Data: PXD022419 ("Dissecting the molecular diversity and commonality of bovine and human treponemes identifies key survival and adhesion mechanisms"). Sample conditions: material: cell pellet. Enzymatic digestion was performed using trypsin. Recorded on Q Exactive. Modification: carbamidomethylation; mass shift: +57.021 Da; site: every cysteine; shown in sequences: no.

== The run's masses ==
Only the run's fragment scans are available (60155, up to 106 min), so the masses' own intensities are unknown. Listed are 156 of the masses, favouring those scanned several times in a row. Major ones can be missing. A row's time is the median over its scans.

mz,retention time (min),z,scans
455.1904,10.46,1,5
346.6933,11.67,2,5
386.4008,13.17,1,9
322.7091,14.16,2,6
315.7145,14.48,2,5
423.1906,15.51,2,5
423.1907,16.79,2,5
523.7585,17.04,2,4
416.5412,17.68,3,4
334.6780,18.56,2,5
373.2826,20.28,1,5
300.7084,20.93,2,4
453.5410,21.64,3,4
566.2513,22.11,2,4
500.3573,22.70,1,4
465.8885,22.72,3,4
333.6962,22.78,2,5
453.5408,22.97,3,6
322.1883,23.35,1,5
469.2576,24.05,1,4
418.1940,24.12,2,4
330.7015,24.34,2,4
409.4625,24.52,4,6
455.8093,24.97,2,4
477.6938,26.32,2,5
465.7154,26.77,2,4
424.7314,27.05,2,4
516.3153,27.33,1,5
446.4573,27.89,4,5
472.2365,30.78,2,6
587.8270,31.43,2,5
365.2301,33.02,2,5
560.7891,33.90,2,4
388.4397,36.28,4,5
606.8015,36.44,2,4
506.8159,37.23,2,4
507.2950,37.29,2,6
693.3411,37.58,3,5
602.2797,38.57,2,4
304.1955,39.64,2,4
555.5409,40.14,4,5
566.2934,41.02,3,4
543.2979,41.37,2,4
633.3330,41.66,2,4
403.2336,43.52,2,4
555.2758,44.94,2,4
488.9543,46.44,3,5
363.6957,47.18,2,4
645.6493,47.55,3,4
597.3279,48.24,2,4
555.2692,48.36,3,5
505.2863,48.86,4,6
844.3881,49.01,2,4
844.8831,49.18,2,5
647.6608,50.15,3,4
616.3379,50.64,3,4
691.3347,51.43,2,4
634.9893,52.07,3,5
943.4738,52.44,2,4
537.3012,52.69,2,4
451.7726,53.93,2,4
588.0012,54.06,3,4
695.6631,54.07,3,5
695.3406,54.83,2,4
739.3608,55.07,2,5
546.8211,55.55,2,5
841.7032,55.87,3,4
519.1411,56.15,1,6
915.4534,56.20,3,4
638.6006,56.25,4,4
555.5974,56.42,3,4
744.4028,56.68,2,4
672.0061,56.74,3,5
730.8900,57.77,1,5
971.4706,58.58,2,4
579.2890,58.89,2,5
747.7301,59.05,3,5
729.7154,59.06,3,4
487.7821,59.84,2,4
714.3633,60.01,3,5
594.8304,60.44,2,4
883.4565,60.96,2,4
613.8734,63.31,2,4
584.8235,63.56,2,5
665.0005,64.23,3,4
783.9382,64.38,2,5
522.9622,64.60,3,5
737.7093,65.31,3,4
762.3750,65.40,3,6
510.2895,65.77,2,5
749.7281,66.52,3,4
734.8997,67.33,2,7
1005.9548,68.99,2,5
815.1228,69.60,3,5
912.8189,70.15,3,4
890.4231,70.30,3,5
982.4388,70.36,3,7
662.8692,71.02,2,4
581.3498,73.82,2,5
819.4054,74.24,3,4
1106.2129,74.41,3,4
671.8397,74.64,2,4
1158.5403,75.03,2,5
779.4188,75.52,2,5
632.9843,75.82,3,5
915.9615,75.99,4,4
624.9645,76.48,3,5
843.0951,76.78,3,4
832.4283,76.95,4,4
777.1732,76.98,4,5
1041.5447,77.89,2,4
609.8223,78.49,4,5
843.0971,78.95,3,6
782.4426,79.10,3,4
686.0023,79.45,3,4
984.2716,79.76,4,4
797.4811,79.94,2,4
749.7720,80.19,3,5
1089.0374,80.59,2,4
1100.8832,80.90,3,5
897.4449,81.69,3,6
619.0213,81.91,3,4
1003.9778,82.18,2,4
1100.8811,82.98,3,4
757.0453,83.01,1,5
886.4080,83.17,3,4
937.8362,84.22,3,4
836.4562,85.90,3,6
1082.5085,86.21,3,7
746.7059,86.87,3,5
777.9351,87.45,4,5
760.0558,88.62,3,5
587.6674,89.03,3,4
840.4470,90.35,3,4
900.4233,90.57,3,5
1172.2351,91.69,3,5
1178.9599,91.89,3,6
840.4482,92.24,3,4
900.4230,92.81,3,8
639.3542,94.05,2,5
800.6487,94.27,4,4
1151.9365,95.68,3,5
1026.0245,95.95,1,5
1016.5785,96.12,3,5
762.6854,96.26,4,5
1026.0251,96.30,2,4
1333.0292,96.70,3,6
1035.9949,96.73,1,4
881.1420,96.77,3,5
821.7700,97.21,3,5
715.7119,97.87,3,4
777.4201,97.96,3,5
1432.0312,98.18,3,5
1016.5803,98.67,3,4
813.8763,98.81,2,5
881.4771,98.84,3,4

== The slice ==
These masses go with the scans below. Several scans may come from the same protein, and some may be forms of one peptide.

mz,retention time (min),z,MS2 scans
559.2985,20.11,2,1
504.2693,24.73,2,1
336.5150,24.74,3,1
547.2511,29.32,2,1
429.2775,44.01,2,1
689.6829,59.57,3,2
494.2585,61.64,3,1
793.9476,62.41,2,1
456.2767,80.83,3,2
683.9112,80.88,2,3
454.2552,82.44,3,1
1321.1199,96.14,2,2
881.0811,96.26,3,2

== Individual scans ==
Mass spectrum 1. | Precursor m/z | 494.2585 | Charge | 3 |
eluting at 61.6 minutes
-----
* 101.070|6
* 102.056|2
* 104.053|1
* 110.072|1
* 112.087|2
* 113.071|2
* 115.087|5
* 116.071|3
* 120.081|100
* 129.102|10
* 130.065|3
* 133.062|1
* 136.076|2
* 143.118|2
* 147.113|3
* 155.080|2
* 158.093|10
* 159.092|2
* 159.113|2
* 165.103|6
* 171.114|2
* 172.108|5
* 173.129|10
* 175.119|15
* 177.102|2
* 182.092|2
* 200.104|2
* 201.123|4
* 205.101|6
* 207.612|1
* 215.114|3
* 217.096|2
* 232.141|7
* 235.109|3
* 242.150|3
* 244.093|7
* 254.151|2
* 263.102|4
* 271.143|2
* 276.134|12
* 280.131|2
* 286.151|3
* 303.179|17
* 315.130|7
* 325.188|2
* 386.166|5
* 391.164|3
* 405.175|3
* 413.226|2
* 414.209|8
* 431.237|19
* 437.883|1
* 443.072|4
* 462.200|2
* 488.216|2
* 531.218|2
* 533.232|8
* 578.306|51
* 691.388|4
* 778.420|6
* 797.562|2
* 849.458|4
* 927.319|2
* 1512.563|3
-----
Sequences that fit:
1. FDQAAVASIFQAGR	secure, 99%
From: V-type ATP synthase subunit E (atpE, A0A0B7GQ60, Treponema phagedenis)
Fragment matches: {"Imm-Q": 101.070, "Imm-R-NH3": 112.087, "Imm-F": 120.081, "internal-AV-CO": 143.118, "y1-NH3": 158.093, "internal-AV": 171.114, "internal-QA-CO": 172.108, "internal-SI-CO": 173.129, "y1": 175.119, "internal-QA": 200.104, "internal-SI": 201.123, "y4-NH3++": 207.612, "y2-NH3": 215.114, "y2": 232.141, "a2": 235.109, "internal-AAV": 242.150, "internal-DQ": 244.093, "b2": 263.102, "internal-QAA": 271.143, "internal-FQ": 276.134, "y3-NH3": 286.151, "y3": 303.179, "internal-DQA": 315.130, "internal-DQAA": 386.166, "b3": 391.164, "y4-H2O": 413.226, "y4-NH3": 414.209, "y4": 431.237, "b4": 462.200, "b5": 533.232, "y5": 578.306, "y6": 691.388, "y7": 778.420, "y8": 849.458}

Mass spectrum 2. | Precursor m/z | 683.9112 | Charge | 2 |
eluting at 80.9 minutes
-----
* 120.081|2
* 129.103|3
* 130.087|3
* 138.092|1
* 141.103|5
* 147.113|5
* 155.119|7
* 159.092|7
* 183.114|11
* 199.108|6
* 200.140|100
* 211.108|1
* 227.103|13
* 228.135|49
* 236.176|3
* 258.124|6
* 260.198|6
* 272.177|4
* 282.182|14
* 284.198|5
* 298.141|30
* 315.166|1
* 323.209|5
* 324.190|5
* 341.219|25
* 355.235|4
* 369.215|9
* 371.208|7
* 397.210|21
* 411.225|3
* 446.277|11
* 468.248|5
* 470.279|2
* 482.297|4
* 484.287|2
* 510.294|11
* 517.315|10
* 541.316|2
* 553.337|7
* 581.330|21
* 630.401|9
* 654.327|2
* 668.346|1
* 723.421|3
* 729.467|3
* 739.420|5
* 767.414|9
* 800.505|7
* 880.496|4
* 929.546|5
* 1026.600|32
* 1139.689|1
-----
Sequences that fit:
1. NLIPEAVLAWIK	secure, 99%
From: V-type ATP synthase subunit E (atpE, A0A0B7GQ60, Treponema phagedenis)
Fragment matches: {"y1-H2O": 129.103, "y1-NH3": 130.087, "y1": 147.113, "Imm-W": 159.092, "internal-PE-CO": 199.108, "a2": 200.140, "b2-NH3": 211.108, "internal-PE": 227.103, "b2": 228.135, "internal-AW": 258.124, "y2": 260.198, "internal-AVL": 284.198, "internal-PEA": 298.141, "b3-H2O": 323.209, "b3-NH3": 324.190, "b3": 341.219, "internal-AVLA": 355.235, "internal-LAW": 371.208, "internal-PEAV": 397.210, "internal-IPEA": 411.225, "y3": 446.277, "internal-VLAW": 470.279, "internal-PEAVL": 510.294, "y4": 517.315, "internal-PEAVLA": 581.330, "y5": 630.401, "y6": 729.467, "y7": 800.505, "y8": 929.546, "y9": 1026.600, "y10": 1139.689}

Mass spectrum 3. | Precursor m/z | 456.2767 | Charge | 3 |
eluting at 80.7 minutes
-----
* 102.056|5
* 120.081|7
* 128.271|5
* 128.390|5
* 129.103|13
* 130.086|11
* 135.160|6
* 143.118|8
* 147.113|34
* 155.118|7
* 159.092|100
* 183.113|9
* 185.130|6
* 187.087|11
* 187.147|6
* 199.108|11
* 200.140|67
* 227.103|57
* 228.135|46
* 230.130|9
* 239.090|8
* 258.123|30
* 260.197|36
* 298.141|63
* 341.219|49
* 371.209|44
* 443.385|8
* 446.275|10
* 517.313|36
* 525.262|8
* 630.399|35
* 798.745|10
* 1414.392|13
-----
The same neutral mass as scan 2, at another charge and at about the same time. The peaks in common include scan 2's b2, b3, y1, y2, y3, y4 and y5.
Sequences that fit:
1. NLIPEAVLAWIK	secure, 99%
From: V-type ATP synthase subunit E (atpE, A0A0B7GQ60, Treponema phagedenis)
Fragment matches: {"Imm-E": 102.056, "y1-H2O": 129.103, "y1-NH3": 130.086, "y1": 147.113, "Imm-W": 159.092, "internal-LA": 185.130, "internal-PE-CO": 199.108, "a2": 200.140, "internal-PE": 227.103, "b2": 228.135, "internal-AW-CO": 230.130, "internal-AW": 258.123, "y2": 260.197, "internal-PEA": 298.141, "b3": 341.219, "internal-LAW": 371.209, "y3": 446.275, "y4": 517.313, "y5": 630.399}

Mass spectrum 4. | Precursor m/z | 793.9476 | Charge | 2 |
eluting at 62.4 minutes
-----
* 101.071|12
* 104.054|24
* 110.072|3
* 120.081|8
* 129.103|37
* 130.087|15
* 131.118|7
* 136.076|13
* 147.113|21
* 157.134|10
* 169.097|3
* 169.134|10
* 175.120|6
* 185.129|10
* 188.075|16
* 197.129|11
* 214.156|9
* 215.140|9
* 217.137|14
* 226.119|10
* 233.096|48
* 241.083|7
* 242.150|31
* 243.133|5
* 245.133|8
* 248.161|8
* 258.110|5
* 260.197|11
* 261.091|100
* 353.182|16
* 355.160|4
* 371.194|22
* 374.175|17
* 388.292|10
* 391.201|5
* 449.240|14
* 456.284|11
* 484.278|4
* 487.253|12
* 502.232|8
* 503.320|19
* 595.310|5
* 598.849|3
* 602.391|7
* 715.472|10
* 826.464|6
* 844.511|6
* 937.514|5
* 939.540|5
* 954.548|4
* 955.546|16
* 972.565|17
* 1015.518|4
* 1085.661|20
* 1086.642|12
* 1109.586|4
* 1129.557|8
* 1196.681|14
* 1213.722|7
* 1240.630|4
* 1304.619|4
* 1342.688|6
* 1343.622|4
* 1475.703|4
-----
Sequences that fit:
1. MEIQLQELVDKIK	secure, 99%
From: V-type ATP synthase subunit E (atpE, A0A0B7GQ60, Treponema phagedenis)
Fragment matches: {"Imm-Q": 101.071, "Imm-M": 104.054, "y1-H2O": 129.103, "y1-NH3": 130.087, "y1": 147.113, "internal-IQ-CO": 214.156, "internal-EI-CO": 215.140, "a2": 233.096, "internal-IQ": 242.150, "internal-EI": 243.133, "internal-QE": 258.110, "y2": 260.197, "b2": 261.091, "internal-EIQ-H2O": 353.182, "internal-EIQ": 371.194, "b3": 374.175, "y3": 388.292, "internal-LVDK": 456.284, "internal-EIQL": 484.278, "b4": 502.232, "y4": 503.320, "y10-NH3++": 598.849, "y5": 602.391, "y6": 715.472, "y7": 844.511, "y8-NH3": 955.546, "y8": 972.565, "y9": 1085.661, "y10-NH3": 1196.681, "y10": 1213.722}

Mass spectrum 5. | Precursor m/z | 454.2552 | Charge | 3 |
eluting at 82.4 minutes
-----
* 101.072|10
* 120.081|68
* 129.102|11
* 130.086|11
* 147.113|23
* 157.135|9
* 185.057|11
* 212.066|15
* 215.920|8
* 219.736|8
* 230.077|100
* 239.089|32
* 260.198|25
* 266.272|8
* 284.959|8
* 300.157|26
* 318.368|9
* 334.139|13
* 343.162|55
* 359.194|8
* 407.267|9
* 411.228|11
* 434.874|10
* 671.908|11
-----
Sequences that fit:
1. DNLLAQLDAFIK	probable, 90%
From: V-type ATP synthase subunit E (atpE, A0A0B7GQ60, Treponema phagedenis)
Fragment matches: {"Imm-Q": 101.072, "Imm-F": 120.081, "y1-H2O": 129.102, "y1-NH3": 130.086, "y1": 147.113, "b2-H2O": 212.066, "b2": 230.077, "y2": 260.198, "internal-LDA": 300.157, "internal-DAF": 334.139, "b3": 343.162, "y3": 407.267}

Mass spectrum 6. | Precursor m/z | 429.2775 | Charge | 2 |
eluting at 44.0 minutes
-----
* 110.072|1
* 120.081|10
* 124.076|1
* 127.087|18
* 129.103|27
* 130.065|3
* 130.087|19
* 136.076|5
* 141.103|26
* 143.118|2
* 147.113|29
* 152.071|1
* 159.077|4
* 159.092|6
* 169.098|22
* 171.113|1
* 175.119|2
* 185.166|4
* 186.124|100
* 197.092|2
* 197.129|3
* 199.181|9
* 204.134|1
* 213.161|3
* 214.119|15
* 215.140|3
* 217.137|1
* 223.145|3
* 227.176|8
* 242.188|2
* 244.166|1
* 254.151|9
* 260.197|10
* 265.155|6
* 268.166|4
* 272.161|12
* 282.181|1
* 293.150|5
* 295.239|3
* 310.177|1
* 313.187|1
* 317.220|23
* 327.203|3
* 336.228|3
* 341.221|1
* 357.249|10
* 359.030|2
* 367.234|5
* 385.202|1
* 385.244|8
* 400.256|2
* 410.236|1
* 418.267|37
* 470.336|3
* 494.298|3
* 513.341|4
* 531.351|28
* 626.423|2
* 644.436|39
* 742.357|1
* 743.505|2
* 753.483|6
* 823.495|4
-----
Sequences that fit:
1. NVLLTGLK	secure, 99%
From: V-type ATP synthase subunit E (atpE, A0A0B7GQ60, Treponema phagedenis)
Fragment matches: {"y1-H2O": 129.103, "y1-NH3": 130.087, "internal-GL-CO": 143.118, "y1": 147.113, "internal-TG": 159.077, "internal-GL": 171.113, "internal-VL-CO": 185.166, "a2": 186.124, "b2-NH3": 197.092, "internal-LT-H2O": 197.129, "internal-LL-CO": 199.181, "internal-VL": 213.161, "b2": 214.119, "internal-LT": 215.140, "internal-LL": 227.176, "y2-H2O": 242.188, "internal-LTG-H2O": 254.151, "y2": 260.197, "internal-LTG": 272.161, "b3-NH3": 310.177, "y3": 317.220, "b3": 327.203, "internal-LLTG": 385.244, "y4-H2O": 400.256, "y4": 418.267, "y5-H2O": 513.341, "y5": 531.351, "y6-H2O": 626.423, "y6": 644.436, "y7": 743.505}

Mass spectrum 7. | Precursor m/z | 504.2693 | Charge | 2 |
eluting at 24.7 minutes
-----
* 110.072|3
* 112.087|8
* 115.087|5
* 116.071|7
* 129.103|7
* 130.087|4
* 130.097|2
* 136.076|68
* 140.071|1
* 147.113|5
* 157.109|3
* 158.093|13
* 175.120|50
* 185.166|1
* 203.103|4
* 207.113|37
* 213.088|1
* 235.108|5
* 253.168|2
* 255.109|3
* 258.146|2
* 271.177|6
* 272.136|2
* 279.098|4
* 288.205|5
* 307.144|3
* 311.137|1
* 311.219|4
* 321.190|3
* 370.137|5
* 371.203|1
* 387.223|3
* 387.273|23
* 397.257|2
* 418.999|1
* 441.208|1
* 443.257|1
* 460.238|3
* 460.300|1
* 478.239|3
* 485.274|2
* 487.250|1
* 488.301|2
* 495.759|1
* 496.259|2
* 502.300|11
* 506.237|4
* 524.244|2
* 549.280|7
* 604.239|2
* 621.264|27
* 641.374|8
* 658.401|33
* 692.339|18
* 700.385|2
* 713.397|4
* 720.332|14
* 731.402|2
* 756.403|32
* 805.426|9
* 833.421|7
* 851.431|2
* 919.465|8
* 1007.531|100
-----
Sequences that fit:
1. AYDRDVLR	secure, 99%
From: V-type ATP synthase subunit E (atpE, A0A0B7GQ60, Treponema phagedenis)
Fragment matches: {"Imm-R-NH3": 112.087, "Imm-Y": 136.076, "y1-H2O": 157.109, "y1-NH3": 158.093, "y1": 175.120, "a2": 207.113, "b2": 235.108, "y2-NH3": 271.177, "internal-DR": 272.136, "internal-YD": 279.098, "y2": 288.205, "b5++": 311.137, "y5-NH3++": 321.190, "internal-RDV": 371.203, "y3": 387.273, "y7-NH3++": 460.238, "a4": 478.239, "y4-NH3": 485.274, "parent-NH3++": 495.759, "y4": 502.300, "b4": 506.237, "b5-NH3": 604.239, "b5": 621.264, "y5-NH3": 641.374, "y5": 658.401, "a6": 692.339, "b6": 720.332, "y6-NH3": 756.403, "a7": 805.426, "b7": 833.421, "y7-NH3": 919.465, "parent": 1007.531}

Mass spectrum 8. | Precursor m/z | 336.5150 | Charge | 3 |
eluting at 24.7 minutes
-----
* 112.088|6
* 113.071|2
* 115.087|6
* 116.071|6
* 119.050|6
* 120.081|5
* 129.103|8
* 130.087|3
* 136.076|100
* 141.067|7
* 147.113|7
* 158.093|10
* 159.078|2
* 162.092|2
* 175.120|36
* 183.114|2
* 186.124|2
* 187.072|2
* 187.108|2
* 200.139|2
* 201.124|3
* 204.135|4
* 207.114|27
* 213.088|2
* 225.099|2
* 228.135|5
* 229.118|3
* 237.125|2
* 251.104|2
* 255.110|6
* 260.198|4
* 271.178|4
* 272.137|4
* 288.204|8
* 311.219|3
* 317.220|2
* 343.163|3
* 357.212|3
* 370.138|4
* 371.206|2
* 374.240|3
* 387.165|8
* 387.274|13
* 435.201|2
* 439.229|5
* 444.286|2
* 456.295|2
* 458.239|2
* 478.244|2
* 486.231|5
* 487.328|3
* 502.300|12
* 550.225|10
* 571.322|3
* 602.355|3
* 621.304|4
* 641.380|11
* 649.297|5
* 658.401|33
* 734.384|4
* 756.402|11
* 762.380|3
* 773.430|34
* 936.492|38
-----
Same neutral mass as scan 7, in a different charge state and at about the same time. Shared peaks include scan 7's y1, y2, y3, y4 and y5.
Sequences that fit:
1. AYDRDVLR	secure, 99%
From: V-type ATP synthase subunit E (atpE, A0A0B7GQ60, Treponema phagedenis)
Fragment matches: {"Imm-R-NH3": 112.088, "Imm-Y": 136.076, "y1-NH3": 158.093, "y1": 175.120, "a2": 207.114, "y2-NH3": 271.178, "internal-DR": 272.137, "y2": 288.204, "internal-RDV": 371.206, "internal-DRD": 387.165, "y3": 387.274, "internal-YDR": 435.201, "internal-DRDV": 486.231, "y4": 502.300, "internal-YDRD": 550.225, "y5-NH3": 641.380, "y5": 658.401, "y6-NH3": 756.402, "y6": 773.430, "y7": 936.492}

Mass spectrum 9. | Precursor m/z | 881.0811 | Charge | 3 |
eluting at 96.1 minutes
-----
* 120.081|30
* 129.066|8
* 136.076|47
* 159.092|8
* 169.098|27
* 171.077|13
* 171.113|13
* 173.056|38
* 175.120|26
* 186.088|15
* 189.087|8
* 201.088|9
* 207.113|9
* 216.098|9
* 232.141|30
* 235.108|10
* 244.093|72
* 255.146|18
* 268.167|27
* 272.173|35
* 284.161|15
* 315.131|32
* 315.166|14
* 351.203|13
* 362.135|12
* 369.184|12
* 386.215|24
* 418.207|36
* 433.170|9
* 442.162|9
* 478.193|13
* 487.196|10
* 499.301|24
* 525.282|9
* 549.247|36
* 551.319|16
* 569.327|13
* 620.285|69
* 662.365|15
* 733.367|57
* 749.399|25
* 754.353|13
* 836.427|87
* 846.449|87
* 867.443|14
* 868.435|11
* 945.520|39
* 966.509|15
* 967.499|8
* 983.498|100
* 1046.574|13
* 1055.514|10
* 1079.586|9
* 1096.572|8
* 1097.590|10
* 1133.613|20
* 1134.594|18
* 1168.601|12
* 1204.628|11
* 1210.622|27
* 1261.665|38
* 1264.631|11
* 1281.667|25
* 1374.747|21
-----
Sequences that fit:
1. DGAAYYDFSAEAVANLFSSYINPR	secure, 99%
From: V-type ATP synthase subunit E (atpE, A0A0B7GQ60, Treponema phagedenis)
Fragment matches: {"Imm-F": 120.081, "internal-GA": 129.066, "Imm-Y": 136.076, "internal-AV": 171.113, "b2": 173.056, "y1": 175.120, "internal-AN": 186.088, "internal-AE": 201.088, "internal-AY-CO": 207.113, "a3": 216.098, "internal-AY": 235.108, "b3": 244.093, "y2-NH3": 255.146, "y2": 272.173, "b4": 315.131, "y3": 386.215, "internal-YYD": 442.162, "b5": 478.193, "y4": 499.301, "y5": 662.365, "y6": 749.399, "y7": 836.427, "y8": 983.498, "y9": 1096.572, "y10": 1210.622, "y11-NH3": 1264.631, "y11": 1281.667}
Probably co-isolated: TSLPAVWAGGDIVLGASTVILAMGEGR, charge 3, m/z 881.14; its peaks: b2 189.087, y2 232.141, y4 418.207, y5 549.247, b6 569.327, y6 620.285, y7 733.367, y8 846.449, y9 945.520, y10 1046.574, b11 1055.514, b12 1168.601, y13 1261.665, y14 1374.747

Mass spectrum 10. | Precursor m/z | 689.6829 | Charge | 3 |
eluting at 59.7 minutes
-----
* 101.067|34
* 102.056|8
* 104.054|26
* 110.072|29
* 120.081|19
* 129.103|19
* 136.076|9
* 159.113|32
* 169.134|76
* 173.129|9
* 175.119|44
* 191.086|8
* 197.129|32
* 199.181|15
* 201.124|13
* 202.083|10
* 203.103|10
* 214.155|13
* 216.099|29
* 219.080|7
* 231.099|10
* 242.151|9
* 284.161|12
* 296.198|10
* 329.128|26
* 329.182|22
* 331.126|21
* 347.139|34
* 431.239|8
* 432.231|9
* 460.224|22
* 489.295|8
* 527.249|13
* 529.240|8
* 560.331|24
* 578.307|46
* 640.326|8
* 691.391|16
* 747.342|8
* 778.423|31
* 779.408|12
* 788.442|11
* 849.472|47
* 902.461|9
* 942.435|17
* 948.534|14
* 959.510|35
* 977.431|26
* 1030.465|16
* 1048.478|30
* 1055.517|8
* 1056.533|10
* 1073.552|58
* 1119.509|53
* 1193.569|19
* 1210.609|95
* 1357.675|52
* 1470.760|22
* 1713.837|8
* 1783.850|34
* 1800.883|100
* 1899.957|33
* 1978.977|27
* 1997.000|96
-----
Compared with scan 1, this peptide measures about 586.27 Da heavier. Shared peaks include scan 1's y1, y4, y5, y6 and y7. Shifted by that mass: scan 1's b3 to 977.431 (b8 here), b4 to 1048.478 (b9 here), b5 to 1119.509 (b10 here).
Sequences that fit:
1. TEAERFDQAAVASIFQAGR	secure, 99%
From: V-type ATP synthase subunit E (atpE, A0A0B7GQ60, Treponema phagedenis)
Fragment matches: {"Imm-E": 102.056, "Imm-F": 120.081, "y1": 175.119, "a2": 203.103, "b2": 231.099, "internal-AAV": 242.151, "internal-AVAS": 329.182, "y4": 431.239, "y5": 578.307, "y6": 691.391, "y7": 778.423, "y9": 948.534, "b8": 977.431, "b9-H2O": 1030.465, "b9": 1048.478, "b10": 1119.509}
Probably co-isolated: MSQLISVPVSNELFHNGNVEAWKR, charge 4, m/z 689.61; its peaks: b2 219.080, b3 347.139, b4 460.224, y3 489.295, y4 560.331, y6 788.442, y8 959.510, y9 1073.552, y10 1210.609, y11 1357.675, y12 1470.760, y15 1800.883, y16 1899.957, y17 1997.000

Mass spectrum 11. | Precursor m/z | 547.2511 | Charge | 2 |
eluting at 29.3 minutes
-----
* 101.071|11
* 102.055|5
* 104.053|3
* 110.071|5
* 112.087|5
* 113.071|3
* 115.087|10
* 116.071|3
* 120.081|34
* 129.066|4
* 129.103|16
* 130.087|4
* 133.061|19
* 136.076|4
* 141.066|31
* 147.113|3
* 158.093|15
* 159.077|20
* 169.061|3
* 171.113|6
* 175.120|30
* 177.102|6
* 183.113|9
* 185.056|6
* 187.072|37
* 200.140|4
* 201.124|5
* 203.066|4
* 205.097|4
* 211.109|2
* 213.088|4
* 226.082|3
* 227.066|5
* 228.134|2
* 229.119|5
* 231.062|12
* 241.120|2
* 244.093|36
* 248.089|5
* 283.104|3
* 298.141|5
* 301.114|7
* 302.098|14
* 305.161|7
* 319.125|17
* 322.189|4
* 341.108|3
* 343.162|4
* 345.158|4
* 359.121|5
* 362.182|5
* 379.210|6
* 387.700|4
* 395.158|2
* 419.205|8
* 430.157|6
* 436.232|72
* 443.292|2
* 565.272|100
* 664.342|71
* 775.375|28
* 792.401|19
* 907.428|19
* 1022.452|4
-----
Sequences that fit:
1. ADDQVEGGFR	secure, 99%
From: V-type ATP synthase subunit E (atpE, A0A0B7GQ60, Treponema phagedenis)
Fragment matches: {"Imm-Q": 101.071, "Imm-E": 102.055, "Imm-R-NH3": 112.087, "Imm-F": 120.081, "y1-NH3": 158.093, "a2": 159.077, "b2-H2O": 169.061, "y1": 175.120, "internal-GF-CO": 177.102, "b2": 187.072, "internal-QV-CO": 200.140, "internal-VE-CO": 201.124, "internal-DD-CO": 203.066, "internal-GF": 205.097, "internal-VE-H2O": 211.109, "internal-QV": 228.134, "internal-VE": 229.119, "internal-DD": 231.062, "internal-DQ": 244.093, "b3": 302.098, "y2-NH3": 305.161, "y2": 322.189, "internal-DQV": 343.162, "internal-DDQ": 359.121, "y3-NH3": 362.182, "y3": 379.210, "y7-H2O++": 387.700, "y4-NH3": 419.205, "b4": 430.157, "y4": 436.232, "y5": 565.272, "y6": 664.342, "y7-NH3": 775.375, "y7": 792.401, "y8": 907.428, "y9": 1022.452}

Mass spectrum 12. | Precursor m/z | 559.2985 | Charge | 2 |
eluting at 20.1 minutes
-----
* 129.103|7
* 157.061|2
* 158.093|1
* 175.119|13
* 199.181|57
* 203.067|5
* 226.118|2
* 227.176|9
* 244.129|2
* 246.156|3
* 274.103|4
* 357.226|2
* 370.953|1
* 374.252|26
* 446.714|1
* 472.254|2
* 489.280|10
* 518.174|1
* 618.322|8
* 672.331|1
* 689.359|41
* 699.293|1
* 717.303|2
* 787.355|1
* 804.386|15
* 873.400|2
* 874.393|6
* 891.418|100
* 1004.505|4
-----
Sequences that fit:
1. LISDAEDKAR	secure, 99%
From: V-type ATP synthase subunit E (atpE, A0A0B7GQ60, Treponema phagedenis)
Fragment matches: {"y1-NH3": 158.093, "y1": 175.119, "a2": 199.181, "internal-SD": 203.067, "b2": 227.176, "internal-DK": 244.129, "y2": 246.156, "internal-SDA": 274.103, "y3-NH3": 357.226, "y3": 374.252, "y4-NH3": 472.254, "y4": 489.280, "y5": 618.322, "y6-NH3": 672.331, "y6": 689.359, "y7-NH3": 787.355, "y7": 804.386, "y8-H2O": 873.400, "y8-NH3": 874.393, "y8": 891.418, "y9": 1004.505}

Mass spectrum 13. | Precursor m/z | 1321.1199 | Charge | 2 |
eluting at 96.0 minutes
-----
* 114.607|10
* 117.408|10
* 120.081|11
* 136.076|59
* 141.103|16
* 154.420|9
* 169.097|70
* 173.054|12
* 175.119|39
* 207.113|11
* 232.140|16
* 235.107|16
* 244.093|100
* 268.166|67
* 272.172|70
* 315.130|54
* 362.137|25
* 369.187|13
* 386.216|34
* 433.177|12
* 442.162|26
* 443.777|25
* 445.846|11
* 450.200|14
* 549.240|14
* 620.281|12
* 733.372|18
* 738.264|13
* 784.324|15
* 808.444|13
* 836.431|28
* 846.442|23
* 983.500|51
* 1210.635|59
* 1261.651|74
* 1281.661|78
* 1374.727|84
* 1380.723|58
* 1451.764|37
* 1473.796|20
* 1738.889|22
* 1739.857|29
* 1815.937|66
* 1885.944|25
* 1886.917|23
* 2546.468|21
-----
Same neutral mass as scan 9, at another charge and at about the same time. Recurring here: that scan's b4, y1, y2, y3, y7, y8, y10 and y11.
Sequences that fit:
1. DGAAYYDFSAEAVANLFSSYINPR	secure, 99%
From: V-type ATP synthase subunit E (atpE, A0A0B7GQ60, Treponema phagedenis)
Fragment matches: {"Imm-F": 120.081, "Imm-Y": 136.076, "b2": 173.054, "y1": 175.119, "internal-AY-CO": 207.113, "internal-AY": 235.107, "b3": 244.093, "y2": 272.172, "b4": 315.130, "y3-NH3": 369.187, "y3": 386.216, "internal-YYD": 442.162, "b7-H2O": 738.264, "y7": 836.431, "y8": 983.500, "y10": 1210.635, "y11": 1281.661, "y12": 1380.723, "y13": 1451.764, "y16": 1738.889, "y17": 1885.944}

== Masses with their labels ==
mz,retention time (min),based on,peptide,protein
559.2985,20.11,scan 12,LISDAEDKAR,atpE
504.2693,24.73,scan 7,AYDRDVLR,atpE
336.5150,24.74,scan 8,AYDRDVLR,atpE
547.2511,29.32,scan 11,ADDQVEGGFR,atpE
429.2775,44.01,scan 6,NVLLTGLK,atpE
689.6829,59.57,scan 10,TEAERFDQAAVASIFQAGR,atpE
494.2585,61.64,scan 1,FDQAAVASIFQAGR,atpE
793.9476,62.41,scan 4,MEIQLQELVDKIK,atpE
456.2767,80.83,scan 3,NLIPEAVLAWIK,atpE
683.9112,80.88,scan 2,NLIPEAVLAWIK,atpE
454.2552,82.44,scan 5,DNLLAQLDAFIK,atpE
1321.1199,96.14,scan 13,DGAAYYDFSAEAVANLFSSYINPR,atpE
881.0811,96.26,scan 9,DGAAYYDFSAEAVANLFSSYINPR,atpE

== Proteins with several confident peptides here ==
- Scans 1, 2, 3, 4, 5, 6, 7, 8, 9, 10, 11, 12 and 13: 10 peptides of V-type ATP synthase subunit E (atpE, A0A0B7GQ60, Treponema phagedenis). These scans cover residues 1-13, 27-36, 55-73, 81-92, 98-117, 138-145, 156-165 and 170-193 of its 205 residues.